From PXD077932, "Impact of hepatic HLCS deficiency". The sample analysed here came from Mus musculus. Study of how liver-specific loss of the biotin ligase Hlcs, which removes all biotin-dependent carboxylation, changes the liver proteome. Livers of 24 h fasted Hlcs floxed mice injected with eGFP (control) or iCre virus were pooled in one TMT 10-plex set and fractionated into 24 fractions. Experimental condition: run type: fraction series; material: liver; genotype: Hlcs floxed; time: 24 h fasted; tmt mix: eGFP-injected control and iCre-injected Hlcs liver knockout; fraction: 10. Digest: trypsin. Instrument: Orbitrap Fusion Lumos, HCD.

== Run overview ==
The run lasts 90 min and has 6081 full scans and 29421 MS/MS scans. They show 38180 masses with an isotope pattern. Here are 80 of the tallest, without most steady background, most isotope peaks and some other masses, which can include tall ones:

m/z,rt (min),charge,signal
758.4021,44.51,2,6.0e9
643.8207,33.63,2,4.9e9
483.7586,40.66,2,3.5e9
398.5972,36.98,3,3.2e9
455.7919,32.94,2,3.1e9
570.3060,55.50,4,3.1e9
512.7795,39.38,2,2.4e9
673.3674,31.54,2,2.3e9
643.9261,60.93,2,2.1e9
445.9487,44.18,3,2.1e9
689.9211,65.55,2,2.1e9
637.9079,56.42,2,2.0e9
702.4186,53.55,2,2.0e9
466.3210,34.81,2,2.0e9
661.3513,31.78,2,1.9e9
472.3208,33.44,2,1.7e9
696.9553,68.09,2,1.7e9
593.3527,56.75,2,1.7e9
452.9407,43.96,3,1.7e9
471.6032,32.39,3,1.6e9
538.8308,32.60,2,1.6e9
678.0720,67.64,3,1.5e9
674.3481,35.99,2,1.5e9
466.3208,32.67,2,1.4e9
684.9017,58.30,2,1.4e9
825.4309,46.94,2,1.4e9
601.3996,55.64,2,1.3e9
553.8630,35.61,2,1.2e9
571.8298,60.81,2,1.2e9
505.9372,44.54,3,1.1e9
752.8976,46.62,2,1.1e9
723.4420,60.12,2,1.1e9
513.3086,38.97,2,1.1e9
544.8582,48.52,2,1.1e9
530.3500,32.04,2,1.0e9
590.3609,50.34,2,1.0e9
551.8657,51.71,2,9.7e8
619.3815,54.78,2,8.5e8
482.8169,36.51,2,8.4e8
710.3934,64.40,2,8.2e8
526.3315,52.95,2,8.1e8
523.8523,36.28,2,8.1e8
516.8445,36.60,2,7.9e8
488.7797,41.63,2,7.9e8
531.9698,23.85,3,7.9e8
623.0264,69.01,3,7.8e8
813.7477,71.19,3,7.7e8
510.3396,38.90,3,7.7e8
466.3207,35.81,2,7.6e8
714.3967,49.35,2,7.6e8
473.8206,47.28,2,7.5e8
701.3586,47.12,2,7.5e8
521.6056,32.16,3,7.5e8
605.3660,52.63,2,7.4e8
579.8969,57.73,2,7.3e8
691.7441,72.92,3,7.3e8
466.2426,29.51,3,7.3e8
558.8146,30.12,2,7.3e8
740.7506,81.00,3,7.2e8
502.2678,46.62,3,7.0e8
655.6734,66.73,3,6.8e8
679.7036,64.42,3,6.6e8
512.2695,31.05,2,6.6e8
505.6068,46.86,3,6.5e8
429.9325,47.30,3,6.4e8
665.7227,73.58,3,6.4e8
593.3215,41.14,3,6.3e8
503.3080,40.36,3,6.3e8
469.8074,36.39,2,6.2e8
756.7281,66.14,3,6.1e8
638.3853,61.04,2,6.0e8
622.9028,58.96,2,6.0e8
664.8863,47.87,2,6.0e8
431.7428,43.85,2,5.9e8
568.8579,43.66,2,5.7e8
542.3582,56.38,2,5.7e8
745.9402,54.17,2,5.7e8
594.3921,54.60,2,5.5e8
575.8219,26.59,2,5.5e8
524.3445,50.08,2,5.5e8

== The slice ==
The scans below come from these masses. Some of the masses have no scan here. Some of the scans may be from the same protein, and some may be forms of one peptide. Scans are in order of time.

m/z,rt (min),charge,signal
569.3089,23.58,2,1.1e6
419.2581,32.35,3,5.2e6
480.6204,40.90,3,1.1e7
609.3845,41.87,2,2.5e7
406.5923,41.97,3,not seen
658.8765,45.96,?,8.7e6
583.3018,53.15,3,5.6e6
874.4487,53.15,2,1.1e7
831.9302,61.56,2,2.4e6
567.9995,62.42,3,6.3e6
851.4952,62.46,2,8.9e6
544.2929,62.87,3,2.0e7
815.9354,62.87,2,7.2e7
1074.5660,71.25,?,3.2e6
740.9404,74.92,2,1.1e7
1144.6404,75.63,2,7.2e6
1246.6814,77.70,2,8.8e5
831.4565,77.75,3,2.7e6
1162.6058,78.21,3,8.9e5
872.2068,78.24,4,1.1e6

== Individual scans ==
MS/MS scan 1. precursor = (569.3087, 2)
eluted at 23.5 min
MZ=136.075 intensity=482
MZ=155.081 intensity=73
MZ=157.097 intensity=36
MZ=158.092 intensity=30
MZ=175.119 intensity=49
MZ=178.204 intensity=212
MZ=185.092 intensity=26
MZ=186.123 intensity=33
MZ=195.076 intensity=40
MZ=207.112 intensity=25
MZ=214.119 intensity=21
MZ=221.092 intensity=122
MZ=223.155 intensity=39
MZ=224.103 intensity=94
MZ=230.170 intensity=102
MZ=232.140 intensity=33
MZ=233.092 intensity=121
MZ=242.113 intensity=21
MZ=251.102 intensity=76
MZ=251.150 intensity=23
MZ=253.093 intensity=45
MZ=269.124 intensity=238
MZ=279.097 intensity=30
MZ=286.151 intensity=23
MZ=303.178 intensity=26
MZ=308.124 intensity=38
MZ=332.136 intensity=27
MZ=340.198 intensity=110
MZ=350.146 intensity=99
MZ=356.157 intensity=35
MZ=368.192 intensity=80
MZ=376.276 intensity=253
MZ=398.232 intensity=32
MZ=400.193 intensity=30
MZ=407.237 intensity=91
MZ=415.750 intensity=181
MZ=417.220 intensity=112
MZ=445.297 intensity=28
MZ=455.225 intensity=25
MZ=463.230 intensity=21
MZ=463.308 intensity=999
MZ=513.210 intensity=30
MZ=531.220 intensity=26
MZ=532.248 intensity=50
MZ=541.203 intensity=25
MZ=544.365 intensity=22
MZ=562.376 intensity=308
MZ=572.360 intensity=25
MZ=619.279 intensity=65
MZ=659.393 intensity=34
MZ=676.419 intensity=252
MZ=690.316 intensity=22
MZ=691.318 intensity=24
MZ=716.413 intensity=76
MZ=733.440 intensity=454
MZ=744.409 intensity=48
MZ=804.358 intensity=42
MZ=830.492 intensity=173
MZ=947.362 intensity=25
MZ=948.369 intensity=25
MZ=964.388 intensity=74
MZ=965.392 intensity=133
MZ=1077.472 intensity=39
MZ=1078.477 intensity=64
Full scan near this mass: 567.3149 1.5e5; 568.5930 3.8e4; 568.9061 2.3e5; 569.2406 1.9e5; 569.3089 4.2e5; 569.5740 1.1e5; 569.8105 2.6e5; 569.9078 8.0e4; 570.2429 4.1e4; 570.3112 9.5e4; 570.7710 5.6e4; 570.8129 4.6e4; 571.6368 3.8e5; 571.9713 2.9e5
Putative peptide: YGSPGNVSK(+229.16) [almost certain, 99%]
Fragment ions: 376.28 y1, 463.31 y2, 562.38 y3, 676.42 y4, 733.44 y5, 830.49 y6, 415.75 y6++, 221.09 b2, 308.12 b3, 445.30 y2-H2O, 544.37 y3-H2O, 659.39 y4-NH3, 716.41 y5-NH3, 407.24 y6-NH3++, 155.08 PG internal, 157.10 SP-CO internal, 185.09 SP internal, 186.12 NV-CO internal, 214.12 NV internal, 224.10 GSP-H2O internal, 242.11 GSP internal, 269.12 PGN internal, 356.16 SPGN internal, 368.19 PGNV internal, 455.23 PGNVS internal, 136.08 imm Y, 230.17 whole tag

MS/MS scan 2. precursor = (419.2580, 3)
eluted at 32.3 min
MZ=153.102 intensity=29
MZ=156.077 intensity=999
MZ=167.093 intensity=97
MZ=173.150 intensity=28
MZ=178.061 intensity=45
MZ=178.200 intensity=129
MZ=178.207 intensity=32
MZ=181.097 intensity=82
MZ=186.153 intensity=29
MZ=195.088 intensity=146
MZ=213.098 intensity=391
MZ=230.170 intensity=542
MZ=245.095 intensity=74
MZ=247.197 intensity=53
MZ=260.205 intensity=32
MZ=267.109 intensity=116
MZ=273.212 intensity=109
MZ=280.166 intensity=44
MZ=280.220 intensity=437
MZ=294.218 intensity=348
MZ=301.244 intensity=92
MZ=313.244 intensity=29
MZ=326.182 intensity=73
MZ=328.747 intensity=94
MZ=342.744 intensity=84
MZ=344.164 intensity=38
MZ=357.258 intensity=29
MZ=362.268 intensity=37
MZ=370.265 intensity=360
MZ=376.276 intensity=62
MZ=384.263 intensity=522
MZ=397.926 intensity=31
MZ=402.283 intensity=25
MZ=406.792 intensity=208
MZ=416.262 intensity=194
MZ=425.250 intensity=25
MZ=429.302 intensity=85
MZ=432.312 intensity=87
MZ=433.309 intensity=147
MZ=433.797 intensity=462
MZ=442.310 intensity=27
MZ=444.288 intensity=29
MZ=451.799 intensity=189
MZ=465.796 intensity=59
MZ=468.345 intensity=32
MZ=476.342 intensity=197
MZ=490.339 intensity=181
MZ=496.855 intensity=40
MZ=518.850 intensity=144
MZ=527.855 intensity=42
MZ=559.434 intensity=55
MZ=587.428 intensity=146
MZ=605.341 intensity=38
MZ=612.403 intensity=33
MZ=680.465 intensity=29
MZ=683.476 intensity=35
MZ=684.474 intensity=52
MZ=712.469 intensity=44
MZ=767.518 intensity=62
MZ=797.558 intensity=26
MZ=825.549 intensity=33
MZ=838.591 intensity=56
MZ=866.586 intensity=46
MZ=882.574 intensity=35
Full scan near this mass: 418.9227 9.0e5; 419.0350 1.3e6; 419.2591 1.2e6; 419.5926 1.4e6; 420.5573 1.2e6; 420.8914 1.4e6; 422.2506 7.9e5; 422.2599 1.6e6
Putative peptide: (+229.16)-K(+229.16)PM(+15.99)VLGH [almost certain, 99%]
Fragment ions: 156.08 y1, 213.10 y2, 326.18 y3, 425.25 y4, 587.43 b1, 294.22 b1++, 684.47 b2, 342.74 b2++, 416.26 b3++, 465.80 b4++, 195.09 y2-H2O, 605.34 y6-CH4SO, 767.52 b3-CH4SO, 866.59 b4-CH4SO, 559.43 a1, 397.93 prec-CH4SO+++, 344.16 PM(+15.99)V internal, 230.17 whole tag

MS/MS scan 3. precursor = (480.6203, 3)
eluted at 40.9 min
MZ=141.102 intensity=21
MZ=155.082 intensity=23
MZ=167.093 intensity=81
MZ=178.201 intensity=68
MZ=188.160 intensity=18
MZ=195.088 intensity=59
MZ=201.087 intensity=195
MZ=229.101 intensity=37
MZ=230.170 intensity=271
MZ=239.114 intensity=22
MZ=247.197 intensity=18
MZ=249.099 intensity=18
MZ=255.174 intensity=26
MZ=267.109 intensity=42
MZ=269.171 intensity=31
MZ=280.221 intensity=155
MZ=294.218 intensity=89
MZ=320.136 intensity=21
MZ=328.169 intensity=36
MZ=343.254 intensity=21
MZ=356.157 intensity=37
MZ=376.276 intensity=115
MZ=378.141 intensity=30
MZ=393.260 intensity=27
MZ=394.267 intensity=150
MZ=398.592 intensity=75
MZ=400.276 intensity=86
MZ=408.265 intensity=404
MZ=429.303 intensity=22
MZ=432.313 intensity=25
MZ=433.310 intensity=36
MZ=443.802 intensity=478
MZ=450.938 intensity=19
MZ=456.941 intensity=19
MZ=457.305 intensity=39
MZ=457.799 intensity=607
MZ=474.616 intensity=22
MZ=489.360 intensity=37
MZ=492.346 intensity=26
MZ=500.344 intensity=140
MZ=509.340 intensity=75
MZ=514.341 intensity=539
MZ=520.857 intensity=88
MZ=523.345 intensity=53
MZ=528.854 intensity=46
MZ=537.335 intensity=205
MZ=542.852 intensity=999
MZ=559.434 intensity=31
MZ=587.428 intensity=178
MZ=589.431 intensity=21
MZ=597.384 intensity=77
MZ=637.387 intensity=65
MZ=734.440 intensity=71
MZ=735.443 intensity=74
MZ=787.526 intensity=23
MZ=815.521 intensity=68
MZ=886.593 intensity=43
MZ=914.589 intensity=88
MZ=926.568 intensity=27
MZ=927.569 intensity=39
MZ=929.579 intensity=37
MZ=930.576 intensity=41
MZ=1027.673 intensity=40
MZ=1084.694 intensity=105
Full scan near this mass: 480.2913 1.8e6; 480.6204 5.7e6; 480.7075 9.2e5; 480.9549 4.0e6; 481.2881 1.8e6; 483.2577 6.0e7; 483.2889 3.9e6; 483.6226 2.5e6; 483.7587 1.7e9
Putative peptide: (+229.16)-K(+229.16)PMVLGHEA [highly likely, 90%]
Fragment ions: 356.16 y3, 587.43 b1, 294.22 b1++, 815.52 b3, 408.27 b3++, 914.59 b4, 457.80 b4++, 1027.67 b5, 514.34 b5++, 1084.69 b6, 542.85 b6++, 201.09 y2-H2O, 559.43 a1, 787.53 a3, 886.59 a4, 474.62 prec-H2O+++, 167.09 GH-CO internal, 195.09 GH internal, 229.10 PM internal, 239.11 HE-CO internal, 249.10 HE-H2O internal, 267.11 HE internal, 328.17 PMV internal, 230.17 whole tag

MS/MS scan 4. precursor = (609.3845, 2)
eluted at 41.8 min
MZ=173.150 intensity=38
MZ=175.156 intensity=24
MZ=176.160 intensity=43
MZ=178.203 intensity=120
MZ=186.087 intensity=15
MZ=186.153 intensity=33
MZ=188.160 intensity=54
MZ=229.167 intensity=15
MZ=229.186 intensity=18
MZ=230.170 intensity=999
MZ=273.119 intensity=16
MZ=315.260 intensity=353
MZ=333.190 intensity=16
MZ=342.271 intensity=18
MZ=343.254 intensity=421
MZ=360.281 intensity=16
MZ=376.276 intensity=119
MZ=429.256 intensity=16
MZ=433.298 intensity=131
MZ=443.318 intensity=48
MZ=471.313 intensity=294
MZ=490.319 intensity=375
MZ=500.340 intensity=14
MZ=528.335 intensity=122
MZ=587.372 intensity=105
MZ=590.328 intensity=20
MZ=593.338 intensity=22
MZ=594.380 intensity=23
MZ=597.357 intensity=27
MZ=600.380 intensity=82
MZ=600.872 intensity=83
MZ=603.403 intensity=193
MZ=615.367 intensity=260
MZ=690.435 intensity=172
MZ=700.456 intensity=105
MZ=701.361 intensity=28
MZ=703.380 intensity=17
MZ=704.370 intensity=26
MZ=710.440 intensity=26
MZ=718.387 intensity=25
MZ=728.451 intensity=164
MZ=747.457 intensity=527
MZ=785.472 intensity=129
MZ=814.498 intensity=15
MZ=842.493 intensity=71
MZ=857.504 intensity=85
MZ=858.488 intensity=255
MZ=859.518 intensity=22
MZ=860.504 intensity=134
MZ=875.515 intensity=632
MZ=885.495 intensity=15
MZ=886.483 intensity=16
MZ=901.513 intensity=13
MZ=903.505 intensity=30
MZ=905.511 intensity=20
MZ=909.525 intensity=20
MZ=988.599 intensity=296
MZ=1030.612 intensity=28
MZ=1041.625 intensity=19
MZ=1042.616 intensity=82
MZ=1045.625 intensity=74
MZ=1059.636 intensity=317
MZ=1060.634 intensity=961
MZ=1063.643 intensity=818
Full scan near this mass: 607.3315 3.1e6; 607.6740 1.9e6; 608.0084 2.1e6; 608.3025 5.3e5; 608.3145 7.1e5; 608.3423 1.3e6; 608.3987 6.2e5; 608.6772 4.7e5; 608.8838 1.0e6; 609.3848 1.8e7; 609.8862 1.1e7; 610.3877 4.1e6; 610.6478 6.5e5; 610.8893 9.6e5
Putative peptide: (+229.16)-IQGSLGGK(+229.16) [almost certain, 99%]
Fragment ions: 376.28 y1, 433.30 y2, 490.32 y3, 603.40 y4, 690.44 y5, 747.46 y6, 875.52 y7, 343.25 b1, 471.31 b2, 528.34 b3, 615.37 b4, 728.45 b5, 785.47 b6, 842.49 b7, 857.50 y7-H2O, 858.49 y7-NH3, 429.26 y7-H2O++, 597.36 b4-H2O, 710.44 b5-H2O, 315.26 a1, 443.32 a2, 500.34 a3, 587.37 a4, 700.46 a5, 814.50 a7, 600.38 prec-H2O++, 600.87 prec-NH3++, 186.09 QG internal, 273.12 QGS internal, 230.17 whole tag

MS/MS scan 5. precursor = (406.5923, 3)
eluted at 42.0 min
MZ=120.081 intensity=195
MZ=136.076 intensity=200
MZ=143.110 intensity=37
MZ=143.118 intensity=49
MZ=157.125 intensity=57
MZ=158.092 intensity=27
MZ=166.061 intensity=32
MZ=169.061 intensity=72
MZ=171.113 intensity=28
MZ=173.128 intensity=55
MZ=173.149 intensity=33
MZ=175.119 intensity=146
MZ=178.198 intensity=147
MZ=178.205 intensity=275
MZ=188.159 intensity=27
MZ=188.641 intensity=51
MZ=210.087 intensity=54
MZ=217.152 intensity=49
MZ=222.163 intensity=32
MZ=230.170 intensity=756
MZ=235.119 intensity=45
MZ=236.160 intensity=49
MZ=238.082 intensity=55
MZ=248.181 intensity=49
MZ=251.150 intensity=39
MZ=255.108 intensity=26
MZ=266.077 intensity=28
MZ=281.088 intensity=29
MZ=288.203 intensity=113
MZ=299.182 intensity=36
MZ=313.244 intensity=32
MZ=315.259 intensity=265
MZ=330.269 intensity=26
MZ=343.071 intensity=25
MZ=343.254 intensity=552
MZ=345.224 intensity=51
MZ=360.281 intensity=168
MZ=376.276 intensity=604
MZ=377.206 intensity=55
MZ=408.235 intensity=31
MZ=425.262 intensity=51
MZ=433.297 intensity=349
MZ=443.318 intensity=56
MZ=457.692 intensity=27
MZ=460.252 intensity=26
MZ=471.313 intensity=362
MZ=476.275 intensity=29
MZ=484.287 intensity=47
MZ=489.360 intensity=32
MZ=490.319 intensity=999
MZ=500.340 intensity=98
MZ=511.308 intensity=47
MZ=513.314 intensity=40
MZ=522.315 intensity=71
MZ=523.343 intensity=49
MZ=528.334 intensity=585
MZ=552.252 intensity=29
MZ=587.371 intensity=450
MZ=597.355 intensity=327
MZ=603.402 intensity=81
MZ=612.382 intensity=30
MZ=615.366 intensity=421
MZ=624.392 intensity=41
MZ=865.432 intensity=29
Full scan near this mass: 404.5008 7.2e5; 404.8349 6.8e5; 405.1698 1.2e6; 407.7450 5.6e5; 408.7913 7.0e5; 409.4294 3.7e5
The same neutral mass as scan 4, at another charge and at about the same time. Shared peaks include scan 4's b1, b2, b3, b4, y1, y2, y3 and y4.
Putative peptide: (+229.16)-IQGSLGGK(+229.16) [almost certain, 99%]
Fragment ions: 376.28 y1, 188.64 y1++, 433.30 y2, 217.15 y2++, 490.32 y3, 603.40 y4, 343.25 b1, 471.31 b2, 528.33 b3, 615.37 b4, 511.31 b3-NH3, 597.36 b4-H2O, 315.26 a1, 443.32 a2, 500.34 a3, 587.37 a4, 143.12 LG-CO internal, 171.11 LG internal, 230.17 whole tag

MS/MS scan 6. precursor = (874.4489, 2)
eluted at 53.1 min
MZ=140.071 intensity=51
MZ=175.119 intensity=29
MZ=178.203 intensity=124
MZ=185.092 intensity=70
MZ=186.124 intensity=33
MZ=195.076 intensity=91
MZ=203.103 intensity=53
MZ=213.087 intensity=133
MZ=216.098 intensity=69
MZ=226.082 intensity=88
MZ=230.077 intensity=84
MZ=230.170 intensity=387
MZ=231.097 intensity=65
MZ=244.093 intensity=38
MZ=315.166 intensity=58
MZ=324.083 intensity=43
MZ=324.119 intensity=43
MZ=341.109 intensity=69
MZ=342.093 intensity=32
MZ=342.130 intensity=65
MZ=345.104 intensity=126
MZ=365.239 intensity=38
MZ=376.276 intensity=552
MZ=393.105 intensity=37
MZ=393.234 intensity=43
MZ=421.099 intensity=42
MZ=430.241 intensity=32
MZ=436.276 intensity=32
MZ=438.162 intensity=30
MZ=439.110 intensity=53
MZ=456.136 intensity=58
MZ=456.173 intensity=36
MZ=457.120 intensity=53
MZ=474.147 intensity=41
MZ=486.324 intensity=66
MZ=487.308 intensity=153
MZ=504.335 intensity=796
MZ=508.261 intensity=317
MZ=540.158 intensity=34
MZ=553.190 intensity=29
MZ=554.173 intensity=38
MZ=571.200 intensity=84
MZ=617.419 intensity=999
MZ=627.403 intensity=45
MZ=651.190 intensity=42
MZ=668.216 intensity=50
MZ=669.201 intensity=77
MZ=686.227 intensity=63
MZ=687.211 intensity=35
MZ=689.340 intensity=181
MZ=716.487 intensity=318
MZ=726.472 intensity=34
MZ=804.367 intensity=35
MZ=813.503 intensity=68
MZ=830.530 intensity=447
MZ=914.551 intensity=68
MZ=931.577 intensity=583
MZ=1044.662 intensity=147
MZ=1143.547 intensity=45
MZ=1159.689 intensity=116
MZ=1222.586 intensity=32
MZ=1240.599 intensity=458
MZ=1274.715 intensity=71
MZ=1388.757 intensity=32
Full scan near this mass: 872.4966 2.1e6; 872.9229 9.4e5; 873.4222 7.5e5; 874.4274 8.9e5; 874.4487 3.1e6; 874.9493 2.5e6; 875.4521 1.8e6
Putative peptide: ETENDDLTNVIQK(+229.16) [almost certain, 99%]
Fragment ions: 376.28 y1, 504.34 y2, 617.42 y3, 716.49 y4, 830.53 y5, 931.58 y6, 1044.66 y7, 1159.69 y8, 1274.72 y9, 1388.76 y10, 231.10 b2, 486.32 y2-H2O, 487.31 y2-NH3, 813.50 y5-NH3, 914.55 y6-NH3, 213.09 b2-H2O, 342.13 b3-H2O, 456.17 b4-H2O, 571.20 b5-H2O, 686.23 b6-H2O, 687.21 b6-NH3, 203.10 a2, 216.10 TN internal, 226.08 EN-H2O internal, 230.08 ND internal, 244.09 EN internal, 315.17 TNV internal, 345.10 NDD internal, 474.15 ENDD internal, 230.17 whole tag

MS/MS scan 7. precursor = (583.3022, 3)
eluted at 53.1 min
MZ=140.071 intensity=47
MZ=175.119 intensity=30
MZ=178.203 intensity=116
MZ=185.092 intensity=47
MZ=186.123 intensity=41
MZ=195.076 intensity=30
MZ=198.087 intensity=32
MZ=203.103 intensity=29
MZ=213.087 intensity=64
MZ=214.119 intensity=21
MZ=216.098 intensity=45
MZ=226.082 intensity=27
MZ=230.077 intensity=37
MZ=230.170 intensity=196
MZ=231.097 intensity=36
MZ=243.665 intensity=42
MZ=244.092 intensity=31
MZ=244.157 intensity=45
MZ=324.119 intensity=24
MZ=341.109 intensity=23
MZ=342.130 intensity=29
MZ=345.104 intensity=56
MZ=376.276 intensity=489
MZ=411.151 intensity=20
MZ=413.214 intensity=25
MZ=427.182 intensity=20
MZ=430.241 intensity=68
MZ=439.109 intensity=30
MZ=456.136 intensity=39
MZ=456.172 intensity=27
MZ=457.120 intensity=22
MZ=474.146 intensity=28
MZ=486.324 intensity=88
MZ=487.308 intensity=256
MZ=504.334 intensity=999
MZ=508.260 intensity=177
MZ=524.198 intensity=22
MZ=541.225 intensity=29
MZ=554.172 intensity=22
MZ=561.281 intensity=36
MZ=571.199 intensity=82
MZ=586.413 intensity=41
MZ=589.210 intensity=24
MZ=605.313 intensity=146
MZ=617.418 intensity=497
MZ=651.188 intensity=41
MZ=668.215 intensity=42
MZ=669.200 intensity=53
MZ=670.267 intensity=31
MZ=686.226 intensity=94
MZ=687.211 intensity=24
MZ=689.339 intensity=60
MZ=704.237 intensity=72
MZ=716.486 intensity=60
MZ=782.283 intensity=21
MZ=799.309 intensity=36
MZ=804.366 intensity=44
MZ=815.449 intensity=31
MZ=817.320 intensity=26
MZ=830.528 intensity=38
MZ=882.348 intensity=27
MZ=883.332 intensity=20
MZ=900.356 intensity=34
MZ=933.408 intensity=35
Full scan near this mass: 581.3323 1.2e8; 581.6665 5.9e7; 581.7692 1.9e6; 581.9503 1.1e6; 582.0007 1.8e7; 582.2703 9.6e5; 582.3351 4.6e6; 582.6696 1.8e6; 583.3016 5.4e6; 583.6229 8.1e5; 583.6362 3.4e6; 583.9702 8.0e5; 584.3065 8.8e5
The same neutral mass as scan 6, in a different charge state and at about the same time. Shared peaks include that scan's b2, y1, y2, y3, y4 and y5.
Putative peptide: ETENDDLTNVIQK(+229.16) [almost certain, 99%]
Fragment ions: 376.28 y1, 504.33 y2, 617.42 y3, 716.49 y4, 830.53 y5, 231.10 b2, 589.21 b5, 704.24 b6, 817.32 b7, 486.32 y2-H2O, 487.31 y2-NH3, 244.16 y2-NH3++, 213.09 b2-H2O, 342.13 b3-H2O, 456.17 b4-H2O, 571.20 b5-H2O, 686.23 b6-H2O, 687.21 b6-NH3, 799.31 b7-H2O, 900.36 b8-H2O, 203.10 a2, 186.12 NV-CO internal, 198.09 TN-H2O internal, 214.12 NV internal, 216.10 TN internal, 226.08 EN-H2O internal, 230.08 ND internal, 244.09 EN internal, 345.10 NDD internal, 474.15 ENDD internal, 230.17 whole tag

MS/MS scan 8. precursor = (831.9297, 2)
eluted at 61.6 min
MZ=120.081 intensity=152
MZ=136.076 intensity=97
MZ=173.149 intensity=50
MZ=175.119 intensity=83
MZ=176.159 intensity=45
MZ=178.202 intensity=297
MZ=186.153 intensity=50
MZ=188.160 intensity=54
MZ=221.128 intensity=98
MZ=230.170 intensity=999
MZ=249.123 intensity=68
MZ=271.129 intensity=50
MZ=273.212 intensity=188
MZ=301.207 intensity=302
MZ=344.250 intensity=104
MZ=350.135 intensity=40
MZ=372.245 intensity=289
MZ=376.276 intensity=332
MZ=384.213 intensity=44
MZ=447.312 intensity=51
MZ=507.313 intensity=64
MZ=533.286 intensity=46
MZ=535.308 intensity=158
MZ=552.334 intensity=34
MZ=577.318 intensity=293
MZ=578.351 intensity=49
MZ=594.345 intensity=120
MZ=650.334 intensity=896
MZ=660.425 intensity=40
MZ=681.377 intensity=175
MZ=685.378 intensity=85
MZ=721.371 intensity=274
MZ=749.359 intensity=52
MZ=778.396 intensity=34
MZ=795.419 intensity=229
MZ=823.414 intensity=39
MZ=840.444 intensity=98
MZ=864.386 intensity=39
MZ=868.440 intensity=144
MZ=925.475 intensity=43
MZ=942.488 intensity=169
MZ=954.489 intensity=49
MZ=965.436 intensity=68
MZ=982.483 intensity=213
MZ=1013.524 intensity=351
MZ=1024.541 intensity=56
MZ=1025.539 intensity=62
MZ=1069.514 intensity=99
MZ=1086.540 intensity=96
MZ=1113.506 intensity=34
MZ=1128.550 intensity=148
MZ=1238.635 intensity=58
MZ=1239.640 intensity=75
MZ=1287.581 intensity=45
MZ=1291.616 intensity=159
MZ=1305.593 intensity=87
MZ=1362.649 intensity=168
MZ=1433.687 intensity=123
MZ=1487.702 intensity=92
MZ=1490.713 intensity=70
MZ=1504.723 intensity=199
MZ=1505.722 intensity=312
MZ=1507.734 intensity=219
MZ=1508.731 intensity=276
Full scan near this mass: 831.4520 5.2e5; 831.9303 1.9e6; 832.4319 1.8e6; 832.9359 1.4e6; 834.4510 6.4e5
Putative peptide: (+229.16)-AAYDAFNSW(+31.99)K(+229.16) [highly likely, 90%]
Fragment ions: 376.28 y1, 594.35 y2, 681.38 y3, 795.42 y4, 942.49 y5, 1013.52 y6, 1128.55 y7, 1291.62 y8, 1362.65 y9, 301.21 b1, 372.25 b2, 535.31 b3, 650.33 b4, 721.37 b5, 868.44 b6, 982.48 b7, 1069.51 b8, 1287.58 b9, 577.32 y2-NH3, 778.40 y4-NH3, 273.21 a1, 344.25 a2, 507.31 a3, 840.44 a6, 954.49 a7, 823.41 prec-NH3++, 350.14 AYD internal, 120.08 imm F, 136.08 imm Y, 230.17 whole tag

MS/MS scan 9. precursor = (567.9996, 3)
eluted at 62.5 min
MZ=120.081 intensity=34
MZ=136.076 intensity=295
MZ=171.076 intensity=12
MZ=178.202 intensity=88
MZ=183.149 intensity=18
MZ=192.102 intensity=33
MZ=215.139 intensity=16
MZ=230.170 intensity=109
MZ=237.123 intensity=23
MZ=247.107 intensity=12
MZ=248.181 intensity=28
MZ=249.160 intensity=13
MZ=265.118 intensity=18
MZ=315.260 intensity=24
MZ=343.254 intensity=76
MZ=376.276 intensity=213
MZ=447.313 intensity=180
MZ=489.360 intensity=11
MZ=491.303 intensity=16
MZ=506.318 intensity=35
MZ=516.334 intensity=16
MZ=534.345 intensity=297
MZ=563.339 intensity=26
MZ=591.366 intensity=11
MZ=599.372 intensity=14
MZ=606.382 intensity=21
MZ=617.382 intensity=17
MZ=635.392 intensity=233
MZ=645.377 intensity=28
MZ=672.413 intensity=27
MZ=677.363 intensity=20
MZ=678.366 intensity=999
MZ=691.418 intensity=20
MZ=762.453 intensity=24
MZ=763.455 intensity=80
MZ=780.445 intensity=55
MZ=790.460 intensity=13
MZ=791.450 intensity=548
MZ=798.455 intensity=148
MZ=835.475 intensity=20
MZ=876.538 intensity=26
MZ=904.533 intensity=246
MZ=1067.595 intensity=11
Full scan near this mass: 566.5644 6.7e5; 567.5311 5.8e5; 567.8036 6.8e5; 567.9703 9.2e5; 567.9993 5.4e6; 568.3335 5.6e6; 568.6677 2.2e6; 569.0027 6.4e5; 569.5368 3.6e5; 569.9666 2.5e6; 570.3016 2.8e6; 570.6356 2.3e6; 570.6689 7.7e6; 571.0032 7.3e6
Putative peptide: (+229.16)-IYGDIIYTSAK(+229.16) [almost certain, 99%]
Fragment ions: 376.28 y1, 447.31 y2, 534.35 y3, 635.39 y4, 798.46 y5, 343.25 b1, 506.32 b2, 563.34 b3, 678.37 b4, 791.45 b5, 904.53 b6, 1067.60 b7, 516.33 y3-H2O, 617.38 y4-H2O, 780.45 y5-H2O, 315.26 a1, 763.46 a5, 876.54 a6, 237.12 YT-CO internal, 247.11 YT-H2O internal, 265.12 YT internal, 136.08 imm Y, 230.17 whole tag

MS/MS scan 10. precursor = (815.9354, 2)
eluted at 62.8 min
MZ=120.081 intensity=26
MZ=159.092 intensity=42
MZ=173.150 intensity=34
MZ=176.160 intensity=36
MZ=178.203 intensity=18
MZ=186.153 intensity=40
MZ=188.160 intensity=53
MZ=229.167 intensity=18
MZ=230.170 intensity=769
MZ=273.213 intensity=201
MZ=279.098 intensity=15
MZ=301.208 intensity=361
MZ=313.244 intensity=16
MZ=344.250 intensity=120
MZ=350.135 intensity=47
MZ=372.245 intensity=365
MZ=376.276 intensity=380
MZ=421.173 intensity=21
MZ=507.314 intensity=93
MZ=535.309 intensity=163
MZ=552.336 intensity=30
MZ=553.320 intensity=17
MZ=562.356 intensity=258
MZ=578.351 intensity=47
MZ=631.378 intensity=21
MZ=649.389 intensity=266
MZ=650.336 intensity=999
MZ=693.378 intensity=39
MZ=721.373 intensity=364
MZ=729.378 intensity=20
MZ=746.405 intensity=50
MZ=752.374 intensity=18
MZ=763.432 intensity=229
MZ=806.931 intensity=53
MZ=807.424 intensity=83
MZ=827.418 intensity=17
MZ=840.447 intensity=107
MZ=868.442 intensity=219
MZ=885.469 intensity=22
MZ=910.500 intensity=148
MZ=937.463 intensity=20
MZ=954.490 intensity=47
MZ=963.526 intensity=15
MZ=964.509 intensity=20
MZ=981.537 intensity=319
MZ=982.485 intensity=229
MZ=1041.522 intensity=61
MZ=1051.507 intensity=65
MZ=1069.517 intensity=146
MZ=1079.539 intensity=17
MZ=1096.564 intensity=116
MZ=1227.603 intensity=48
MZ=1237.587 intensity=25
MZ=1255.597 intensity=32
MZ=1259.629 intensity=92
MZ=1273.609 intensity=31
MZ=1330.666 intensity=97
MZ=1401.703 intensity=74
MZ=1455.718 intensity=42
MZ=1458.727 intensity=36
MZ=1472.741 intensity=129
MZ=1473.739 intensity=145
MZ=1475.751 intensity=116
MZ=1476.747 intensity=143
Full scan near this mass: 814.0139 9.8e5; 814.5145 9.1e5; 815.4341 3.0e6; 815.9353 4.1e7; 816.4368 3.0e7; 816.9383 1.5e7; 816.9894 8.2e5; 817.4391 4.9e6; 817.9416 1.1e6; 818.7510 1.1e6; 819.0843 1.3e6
Relative to scan 8, the neutral mass is about 31.99 Da lighter. Shared peaks include that scan's b2, b3, b4, b5, b6, b7, b8 and y1. Shifted by that mass: that scan's b9 to 1255.60, y2 to 562.36, y3 to 649.39, y4 to 763.43, y5 to 910.50.
Putative peptide: (+229.16)-AAYDAFNSWK(+229.16) [almost certain, 99%]
Fragment ions: 376.28 y1, 562.36 y2, 649.39 y3, 763.43 y4, 910.50 y5, 981.54 y6, 1096.56 y7, 1259.63 y8, 1330.67 y9, 301.21 b1, 372.25 b2, 535.31 b3, 650.34 b4, 721.37 b5, 868.44 b6, 982.49 b7, 1069.52 b8, 1255.60 b9, 631.38 y3-H2O, 746.41 y4-NH3, 963.53 y6-H2O, 964.51 y6-NH3, 1079.54 y7-NH3, 1051.51 b8-H2O, 1237.59 b9-H2O, 273.21 a1, 344.25 a2, 507.31 a3, 693.38 a5, 840.45 a6, 954.49 a7, 1041.52 a8, 1227.60 a9, 806.93 prec-H2O++, 807.42 prec-NH3++, 279.10 YD internal, 350.14 AYD internal, 421.17 AYDA internal, 120.08 imm F, 159.09 imm W, 230.17 whole tag

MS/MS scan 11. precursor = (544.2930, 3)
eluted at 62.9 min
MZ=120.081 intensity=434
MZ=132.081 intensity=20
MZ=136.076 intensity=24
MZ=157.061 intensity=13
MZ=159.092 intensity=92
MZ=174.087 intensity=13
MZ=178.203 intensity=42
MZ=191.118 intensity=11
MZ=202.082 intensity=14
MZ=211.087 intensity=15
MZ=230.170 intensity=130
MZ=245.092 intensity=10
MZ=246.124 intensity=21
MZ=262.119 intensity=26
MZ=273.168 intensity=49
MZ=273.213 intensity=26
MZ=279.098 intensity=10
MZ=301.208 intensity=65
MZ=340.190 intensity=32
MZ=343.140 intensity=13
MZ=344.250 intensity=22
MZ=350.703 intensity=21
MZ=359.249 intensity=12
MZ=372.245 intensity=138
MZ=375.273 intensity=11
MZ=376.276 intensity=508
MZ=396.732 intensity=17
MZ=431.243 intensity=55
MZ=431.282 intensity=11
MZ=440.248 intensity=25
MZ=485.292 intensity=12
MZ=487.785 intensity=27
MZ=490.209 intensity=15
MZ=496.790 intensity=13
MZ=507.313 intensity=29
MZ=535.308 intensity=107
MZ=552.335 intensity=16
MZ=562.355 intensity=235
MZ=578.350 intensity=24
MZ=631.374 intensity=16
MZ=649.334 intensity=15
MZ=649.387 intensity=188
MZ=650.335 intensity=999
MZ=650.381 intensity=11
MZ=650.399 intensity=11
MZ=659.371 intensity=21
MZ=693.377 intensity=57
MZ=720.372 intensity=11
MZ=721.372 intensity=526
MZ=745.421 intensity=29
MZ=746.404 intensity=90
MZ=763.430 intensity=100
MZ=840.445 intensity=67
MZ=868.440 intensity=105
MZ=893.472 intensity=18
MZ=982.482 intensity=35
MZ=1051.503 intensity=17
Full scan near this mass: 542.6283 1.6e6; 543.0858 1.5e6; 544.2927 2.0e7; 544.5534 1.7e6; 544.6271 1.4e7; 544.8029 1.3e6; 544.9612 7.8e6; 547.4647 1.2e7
Same neutral mass as scan 10, at another charge and at about the same time. The peaks in common include scan 10's b4, b5, b6, b7, y1, y2, y3 and y4.
Putative peptide: (+229.16)-AAYDAFNSWK(+229.16) [almost certain, 99%]
Fragment ions: 376.28 y1, 562.36 y2, 649.39 y3, 763.43 y4, 301.21 b1, 372.25 b2, 535.31 b3, 650.34 b4, 721.37 b5, 868.44 b6, 982.48 b7, 359.25 y1-NH3, 273.17 y2-NH3++, 631.37 y3-H2O, 745.42 y4-H2O, 746.40 y4-NH3, 893.47 y5-NH3, 1051.50 b8-H2O, 273.21 a1, 344.25 a2, 507.31 a3, 693.38 a5, 840.45 a6, 174.09 NS-CO internal, 202.08 NS internal, 262.12 FN internal, 279.10 YD internal, 120.08 imm F, 136.08 imm Y, 159.09 imm W, 230.17 whole tag

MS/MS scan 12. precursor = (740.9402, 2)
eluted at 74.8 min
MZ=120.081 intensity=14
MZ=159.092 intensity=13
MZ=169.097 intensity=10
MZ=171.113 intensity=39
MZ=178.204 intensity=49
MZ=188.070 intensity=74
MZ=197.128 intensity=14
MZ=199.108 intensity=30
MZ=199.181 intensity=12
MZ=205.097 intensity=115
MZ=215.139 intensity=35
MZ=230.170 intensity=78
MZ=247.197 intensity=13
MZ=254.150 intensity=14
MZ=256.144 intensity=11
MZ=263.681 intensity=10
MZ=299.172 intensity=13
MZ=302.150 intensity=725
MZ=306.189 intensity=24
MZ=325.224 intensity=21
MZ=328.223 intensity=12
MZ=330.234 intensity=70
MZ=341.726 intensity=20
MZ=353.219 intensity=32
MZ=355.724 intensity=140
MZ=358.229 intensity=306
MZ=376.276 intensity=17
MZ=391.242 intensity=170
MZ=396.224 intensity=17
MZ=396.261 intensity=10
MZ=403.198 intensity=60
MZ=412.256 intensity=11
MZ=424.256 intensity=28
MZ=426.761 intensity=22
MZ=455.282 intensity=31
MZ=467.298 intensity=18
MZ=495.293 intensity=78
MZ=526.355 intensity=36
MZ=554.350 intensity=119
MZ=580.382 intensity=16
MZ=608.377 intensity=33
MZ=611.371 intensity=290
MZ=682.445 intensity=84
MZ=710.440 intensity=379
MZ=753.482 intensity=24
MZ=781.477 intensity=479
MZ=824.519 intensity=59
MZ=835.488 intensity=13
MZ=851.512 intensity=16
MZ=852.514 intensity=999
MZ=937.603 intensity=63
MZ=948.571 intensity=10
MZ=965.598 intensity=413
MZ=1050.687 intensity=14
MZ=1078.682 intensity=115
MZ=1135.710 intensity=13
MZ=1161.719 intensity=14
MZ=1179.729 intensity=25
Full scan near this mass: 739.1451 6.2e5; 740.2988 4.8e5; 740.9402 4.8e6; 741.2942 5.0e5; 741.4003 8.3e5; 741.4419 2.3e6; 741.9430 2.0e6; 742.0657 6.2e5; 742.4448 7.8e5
Putative peptide: (+229.16)-QPVGVAAIITPW [almost certain, 99%]
Fragment ions: 205.10 y1, 302.15 y2, 403.20 y3, 358.23 b1, 455.28 b2, 554.35 b3, 611.37 b4, 710.44 b5, 781.48 b6, 852.51 b7, 965.60 b8, 1078.68 b9, 1179.73 b10, 835.49 b7-NH3, 948.57 b8-NH3, 1161.72 b10-H2O, 330.23 a1, 526.36 a3, 682.45 a5, 753.48 a6, 824.52 a7, 937.60 a8, 1050.69 a9, 171.11 VA internal, 197.13 PV internal, 199.11 TP internal, 215.14 IT internal, 254.15 PVG internal, 299.17 GVAA internal, 328.22 IIT internal, 353.22 PVGV internal, 424.26 PVGVA internal, 495.29 PVGVAA internal, 159.09 imm W, 230.17 whole tag

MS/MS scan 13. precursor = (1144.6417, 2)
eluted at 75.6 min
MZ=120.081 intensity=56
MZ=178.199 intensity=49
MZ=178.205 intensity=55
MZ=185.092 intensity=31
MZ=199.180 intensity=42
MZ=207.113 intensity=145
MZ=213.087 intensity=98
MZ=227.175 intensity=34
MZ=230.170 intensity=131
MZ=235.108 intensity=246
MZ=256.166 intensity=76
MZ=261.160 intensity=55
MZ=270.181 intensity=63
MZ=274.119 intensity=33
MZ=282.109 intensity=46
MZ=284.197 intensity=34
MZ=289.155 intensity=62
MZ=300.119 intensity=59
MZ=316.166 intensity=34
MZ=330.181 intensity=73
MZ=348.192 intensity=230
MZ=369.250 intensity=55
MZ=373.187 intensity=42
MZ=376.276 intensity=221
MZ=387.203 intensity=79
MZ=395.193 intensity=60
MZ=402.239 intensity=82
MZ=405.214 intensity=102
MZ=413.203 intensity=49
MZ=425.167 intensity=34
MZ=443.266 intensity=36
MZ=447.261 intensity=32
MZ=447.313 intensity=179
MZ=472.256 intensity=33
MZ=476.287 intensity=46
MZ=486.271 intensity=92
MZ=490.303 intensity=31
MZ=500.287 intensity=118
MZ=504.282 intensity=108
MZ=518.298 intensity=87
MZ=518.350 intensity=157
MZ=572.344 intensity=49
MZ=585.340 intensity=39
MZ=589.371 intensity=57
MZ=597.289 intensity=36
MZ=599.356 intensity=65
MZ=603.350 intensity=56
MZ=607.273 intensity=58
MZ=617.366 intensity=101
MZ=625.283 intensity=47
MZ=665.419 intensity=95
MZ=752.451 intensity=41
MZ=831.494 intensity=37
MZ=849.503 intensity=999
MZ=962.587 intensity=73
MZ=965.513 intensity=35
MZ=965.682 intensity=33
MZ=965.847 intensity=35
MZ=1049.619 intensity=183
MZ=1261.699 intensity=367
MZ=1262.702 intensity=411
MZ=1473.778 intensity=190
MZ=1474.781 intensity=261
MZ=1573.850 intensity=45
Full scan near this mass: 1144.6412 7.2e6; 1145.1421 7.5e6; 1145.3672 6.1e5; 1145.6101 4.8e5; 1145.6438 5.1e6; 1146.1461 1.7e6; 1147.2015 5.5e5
Putative peptide: SFLIGVVVPDPDSLPSFAAK(+229.16) [almost certain, 99%]
Fragment ions: 376.28 y1, 447.31 y2, 518.35 y3, 665.42 y4, 752.45 y5, 849.50 y6, 962.59 y7, 1049.62 y8, 1261.70 y10, 1473.78 y12, 235.11 b2, 348.19 b3, 518.30 b5, 617.37 b6, 831.49 y6-H2O, 330.18 b3-H2O, 443.27 b4-H2O, 500.29 b5-H2O, 599.36 b6-H2O, 207.11 a2, 490.30 a5, 589.37 a6, 185.09 PS internal, 199.18 LI-CO internal, 213.09 PD internal, 227.18 LI internal, 256.17 GVV internal, 261.16 FL internal, 270.18 IGV internal, 282.11 PDS-H2O internal, 284.20 LIG internal, 300.12 PDS internal, 369.25 IGVV internal, 413.20 PDSL internal, 425.17 PDPD internal, 597.29 PDSLPS internal, 625.28 PDPDSL internal, 120.08 imm F, 230.17 whole tag, 1262.70 y10 13C, 1474.78 y12 13C

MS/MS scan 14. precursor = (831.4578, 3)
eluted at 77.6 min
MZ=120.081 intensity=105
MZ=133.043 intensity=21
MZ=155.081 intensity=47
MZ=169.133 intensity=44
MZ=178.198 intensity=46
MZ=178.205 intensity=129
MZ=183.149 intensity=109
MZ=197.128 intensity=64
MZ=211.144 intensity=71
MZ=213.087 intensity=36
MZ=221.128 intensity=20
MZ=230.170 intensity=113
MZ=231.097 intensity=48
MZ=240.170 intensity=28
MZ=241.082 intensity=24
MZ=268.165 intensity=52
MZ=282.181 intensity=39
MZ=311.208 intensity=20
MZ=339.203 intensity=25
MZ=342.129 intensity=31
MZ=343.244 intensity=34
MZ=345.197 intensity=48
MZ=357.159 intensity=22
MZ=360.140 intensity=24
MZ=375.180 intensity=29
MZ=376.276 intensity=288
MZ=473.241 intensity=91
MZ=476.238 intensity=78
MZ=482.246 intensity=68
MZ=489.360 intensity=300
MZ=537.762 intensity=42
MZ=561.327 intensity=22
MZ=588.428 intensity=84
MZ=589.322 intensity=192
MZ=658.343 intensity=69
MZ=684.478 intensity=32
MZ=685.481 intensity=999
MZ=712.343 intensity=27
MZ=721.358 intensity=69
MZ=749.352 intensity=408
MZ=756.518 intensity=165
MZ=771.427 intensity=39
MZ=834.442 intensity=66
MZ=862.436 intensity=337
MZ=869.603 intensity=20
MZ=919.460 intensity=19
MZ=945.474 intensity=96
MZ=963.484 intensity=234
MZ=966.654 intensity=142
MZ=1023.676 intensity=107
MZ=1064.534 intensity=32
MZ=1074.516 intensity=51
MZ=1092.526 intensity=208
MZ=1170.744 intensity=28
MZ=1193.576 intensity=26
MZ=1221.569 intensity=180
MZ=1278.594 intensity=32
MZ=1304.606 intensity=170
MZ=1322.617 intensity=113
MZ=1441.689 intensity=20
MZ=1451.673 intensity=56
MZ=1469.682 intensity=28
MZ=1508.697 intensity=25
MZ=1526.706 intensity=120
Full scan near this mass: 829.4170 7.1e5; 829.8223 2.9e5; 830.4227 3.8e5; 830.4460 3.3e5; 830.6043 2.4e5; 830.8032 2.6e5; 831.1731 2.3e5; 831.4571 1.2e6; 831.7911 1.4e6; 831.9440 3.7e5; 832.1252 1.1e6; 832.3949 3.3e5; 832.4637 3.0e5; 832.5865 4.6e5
Putative peptide: (+229.16)-DMLC(+57.02)ITEETFGPLAPVIK(+229.16) [almost certain, 99%]
Fragment ions: 376.28 y1, 489.36 y2, 588.43 y3, 685.48 y4, 343.24 y4++, 756.52 y5, 869.60 y6, 966.65 y7, 1023.68 y8, 1170.74 y9, 345.20 b1, 476.24 b2, 589.32 b3, 749.35 b4, 862.44 b5, 963.48 b6, 1092.53 b7, 1221.57 b8, 1322.62 b9, 1469.68 b10, 1526.71 b11, 945.47 b6-H2O, 1074.52 b7-H2O, 1304.61 b9-H2O, 1451.67 b10-H2O, 1508.70 b11-H2O, 561.33 a3, 721.36 a4, 834.44 a5, 1064.53 a7, 1193.58 a8, 1441.69 a10, 155.08 GP internal, 169.13 PV-CO internal, 183.15 PL-CO internal, 197.13 PV internal, 211.14 PL internal, 213.09 TE-H2O internal, 231.10 TE internal, 268.17 GPL internal, 282.18 PLA internal, 339.20 GPLA internal, 342.13 TEE-H2O internal, 360.14 TEE internal, 120.08 imm F, 133.04 imm C(cam), 230.17 whole tag

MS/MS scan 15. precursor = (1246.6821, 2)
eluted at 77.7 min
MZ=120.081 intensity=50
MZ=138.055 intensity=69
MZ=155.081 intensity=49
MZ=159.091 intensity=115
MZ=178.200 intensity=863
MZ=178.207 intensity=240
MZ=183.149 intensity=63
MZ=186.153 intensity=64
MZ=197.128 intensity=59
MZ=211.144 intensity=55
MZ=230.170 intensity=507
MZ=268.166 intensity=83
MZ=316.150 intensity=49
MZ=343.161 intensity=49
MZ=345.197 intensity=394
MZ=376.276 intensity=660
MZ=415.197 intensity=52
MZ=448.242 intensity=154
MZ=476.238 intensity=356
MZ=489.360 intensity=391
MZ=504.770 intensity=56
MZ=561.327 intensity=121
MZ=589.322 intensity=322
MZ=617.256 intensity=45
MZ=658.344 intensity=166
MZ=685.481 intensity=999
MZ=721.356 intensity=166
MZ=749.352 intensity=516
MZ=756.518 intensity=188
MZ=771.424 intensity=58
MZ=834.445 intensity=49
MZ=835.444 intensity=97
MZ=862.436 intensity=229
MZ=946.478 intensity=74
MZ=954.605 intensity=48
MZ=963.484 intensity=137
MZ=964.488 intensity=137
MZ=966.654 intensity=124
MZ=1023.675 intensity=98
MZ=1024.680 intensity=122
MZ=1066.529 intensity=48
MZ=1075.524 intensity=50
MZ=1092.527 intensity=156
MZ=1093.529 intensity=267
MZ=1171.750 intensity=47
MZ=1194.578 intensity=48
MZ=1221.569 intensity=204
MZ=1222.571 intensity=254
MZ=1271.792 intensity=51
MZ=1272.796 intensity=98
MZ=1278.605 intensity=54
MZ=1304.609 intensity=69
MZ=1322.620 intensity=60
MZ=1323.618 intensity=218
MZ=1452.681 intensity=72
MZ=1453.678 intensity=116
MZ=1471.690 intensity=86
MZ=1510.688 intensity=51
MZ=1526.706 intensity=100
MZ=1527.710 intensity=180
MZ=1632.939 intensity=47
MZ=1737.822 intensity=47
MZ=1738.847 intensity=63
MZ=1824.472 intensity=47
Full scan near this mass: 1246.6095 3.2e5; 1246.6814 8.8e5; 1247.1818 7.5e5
The same neutral mass as scan 14, at another charge and at about the same time. The peaks in common include that scan's b9, b11, y1, y2, y4, y5, y7 and y8.
Putative peptide: (+229.16)-DMLC(+57.02)ITEETFGPLAPVIK(+229.16) [almost certain, 99%]
Fragment ions: 376.28 y1, 489.36 y2, 685.48 y4, 756.52 y5, 966.65 y7, 1023.68 y8, 1271.79 y10, 345.20 b1, 476.24 b2, 589.32 b3, 749.35 b4, 862.44 b5, 963.48 b6, 1092.53 b7, 1221.57 b8, 1322.62 b9, 1526.71 b11, 1304.61 b9-H2O, 448.24 a2, 561.33 a3, 721.36 a4, 834.45 a5, 155.08 GP internal, 183.15 PL-CO internal, 197.13 PV internal, 211.14 PL internal, 268.17 GPL internal, 120.08 imm F, 230.17 whole tag, 964.49 b6 13C, 1024.68 y8 13C, 1222.57 b8 13C, 1527.71 b11 13C

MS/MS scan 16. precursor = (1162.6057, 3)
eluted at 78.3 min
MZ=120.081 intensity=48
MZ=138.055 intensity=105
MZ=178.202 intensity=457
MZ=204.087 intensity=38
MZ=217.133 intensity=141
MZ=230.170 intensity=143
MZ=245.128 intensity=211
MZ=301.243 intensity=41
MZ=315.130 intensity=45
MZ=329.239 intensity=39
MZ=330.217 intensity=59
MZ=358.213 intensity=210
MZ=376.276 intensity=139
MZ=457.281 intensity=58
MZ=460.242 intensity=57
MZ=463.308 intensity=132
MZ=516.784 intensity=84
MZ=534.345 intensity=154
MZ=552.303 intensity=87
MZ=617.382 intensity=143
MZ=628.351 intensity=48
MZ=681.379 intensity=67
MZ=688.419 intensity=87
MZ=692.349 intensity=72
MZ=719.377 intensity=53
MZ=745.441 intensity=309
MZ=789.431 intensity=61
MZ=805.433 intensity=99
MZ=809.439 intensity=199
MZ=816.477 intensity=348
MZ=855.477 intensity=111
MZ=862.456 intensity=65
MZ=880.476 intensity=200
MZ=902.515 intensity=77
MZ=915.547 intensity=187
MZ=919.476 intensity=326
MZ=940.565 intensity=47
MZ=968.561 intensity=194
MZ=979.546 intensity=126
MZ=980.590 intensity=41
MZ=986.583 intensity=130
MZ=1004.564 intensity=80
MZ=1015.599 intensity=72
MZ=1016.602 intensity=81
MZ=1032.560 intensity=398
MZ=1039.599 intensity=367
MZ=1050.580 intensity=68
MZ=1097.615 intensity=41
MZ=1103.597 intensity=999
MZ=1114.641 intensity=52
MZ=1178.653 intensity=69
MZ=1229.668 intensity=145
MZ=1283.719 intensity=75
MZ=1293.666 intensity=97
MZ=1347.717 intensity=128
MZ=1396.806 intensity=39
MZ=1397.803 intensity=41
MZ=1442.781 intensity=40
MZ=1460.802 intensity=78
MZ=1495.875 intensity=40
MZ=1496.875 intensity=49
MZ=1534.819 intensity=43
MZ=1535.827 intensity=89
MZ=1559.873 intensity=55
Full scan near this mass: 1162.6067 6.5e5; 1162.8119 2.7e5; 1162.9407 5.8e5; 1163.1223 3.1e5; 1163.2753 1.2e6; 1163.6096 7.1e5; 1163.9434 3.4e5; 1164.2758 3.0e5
Putative peptide: (+229.16)-VSM(+15.99)ELGGLAPFIVFDSANVDQAVAGAM(+15.99)ASK(+229.16) [almost certain, 99%]
Fragment ions: 376.28 y1, 463.31 y2, 534.35 y3, 681.38 y4, 809.44 y6, 880.48 y7, 979.55 y8, 1050.58 y9, 1293.67 y11, 329.24 b1, 692.35 b4, 805.43 b5, 862.46 b6, 919.48 b7, 1032.56 b8, 1103.60 b9, 1347.72 b11, 1460.80 b12, 1559.87 b13, 617.38 y4-CH4SO, 688.42 y5-CH4SO, 745.44 y6-CH4SO, 816.48 y7-CH4SO, 915.55 y8-CH4SO, 986.58 y9-CH4SO, 516.78 y9-H2O++, 1114.64 y10-CH4SO, 1229.67 y11-CH4SO, 628.35 b4-CH4SO, 855.48 b7-CH4SO, 968.56 b8-CH4SO, 1039.60 b9-CH4SO, 1283.72 b11-CH4SO, 1396.81 b12-CH4SO, 1442.78 b12-H2O, 1495.88 b13-CH4SO, 301.24 a1, 1004.56 a8, 217.13 PF-CO internal, 245.13 PF internal, 315.13 DQA internal, 358.21 PFI internal, 457.28 PFIV internal, 719.38 PFIVFD internal, 120.08 imm F, 230.17 whole tag, 1397.80 b12-CH4SO 13C, 1496.88 b13-CH4SO 13C

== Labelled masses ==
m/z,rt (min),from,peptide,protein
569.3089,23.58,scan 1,YGSPGNVSK(+229.16),Ipo7
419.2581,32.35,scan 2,(+229.16)-K(+229.16)PM(+15.99)VLGH,Sord
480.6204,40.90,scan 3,(+229.16)-K(+229.16)PMVLGHEA,Sord
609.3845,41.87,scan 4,(+229.16)-IQGSLGGK(+229.16),Acsl5
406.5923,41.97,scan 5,(+229.16)-IQGSLGGK(+229.16),Acsl5
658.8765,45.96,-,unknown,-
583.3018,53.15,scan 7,ETENDDLTNVIQK(+229.16),Ipo7
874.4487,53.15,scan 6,ETENDDLTNVIQK(+229.16),Ipo7
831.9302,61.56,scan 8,(+229.16)-AAYDAFNSW(+31.99)K(+229.16),Aldh5a1
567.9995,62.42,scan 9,(+229.16)-IYGDIIYTSAK(+229.16),Aldh5a1
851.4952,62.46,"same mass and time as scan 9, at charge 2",(+229.16)-IYGDIIYTSAK(+229.16),Aldh5a1
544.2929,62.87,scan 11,(+229.16)-AAYDAFNSWK(+229.16),Aldh5a1
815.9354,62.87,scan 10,(+229.16)-AAYDAFNSWK(+229.16),Aldh5a1
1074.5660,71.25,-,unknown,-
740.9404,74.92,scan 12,(+229.16)-QPVGVAAIITPW,Aldh5a1
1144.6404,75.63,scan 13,SFLIGVVVPDPDSLPSFAAK(+229.16),Acsl5
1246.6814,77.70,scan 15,(+229.16)-DMLC(+57.02)ITEETFGPLAPVIK(+229.16),Aldh5a1
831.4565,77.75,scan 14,(+229.16)-DMLC(+57.02)ITEETFGPLAPVIK(+229.16),Aldh5a1
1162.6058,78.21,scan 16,(+229.16)-VSM(+15.99)ELGGLAPFIVFDSANVDQAVAGAM(+15.99)ASK(+229.16),Aldh5a1
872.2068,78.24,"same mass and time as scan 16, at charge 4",(+229.16)-VSM(+15.99)ELGGLAPFIVFDSANVDQAVAGAM(+15.99)ASK(+229.16),Aldh5a1

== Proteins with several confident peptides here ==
- Scans 1, 6 and 7: 2 peptides of Importin-7 (Ipo7, Q9EPL8). These scans cover residues 275-283 and 552-564 of its 1038 residues.
- Scans 2 and 3: 2 peptides of Sorbitol dehydrogenase (Sord, Q64442). These scans cover residues 64-72 of its 357 residues.
- Scans 4, 5 and 13: 2 peptides of Long-chain-fatty-acid--CoA ligase 5 (Acsl5, Q8JZR0). These scans cover residues 405-412 and 580-599 of its 683 residues.
- Scans 8, 9, 10, 11, 12, 14, 15 and 16: 5 peptides of Succinate-semialdehyde dehydrogenase, mitochondrial (Aldh5a1, Q8BWF0). These scans cover residues 92-101, 162-172, 181-192, 291-320 and 419-436 of its 523 residues.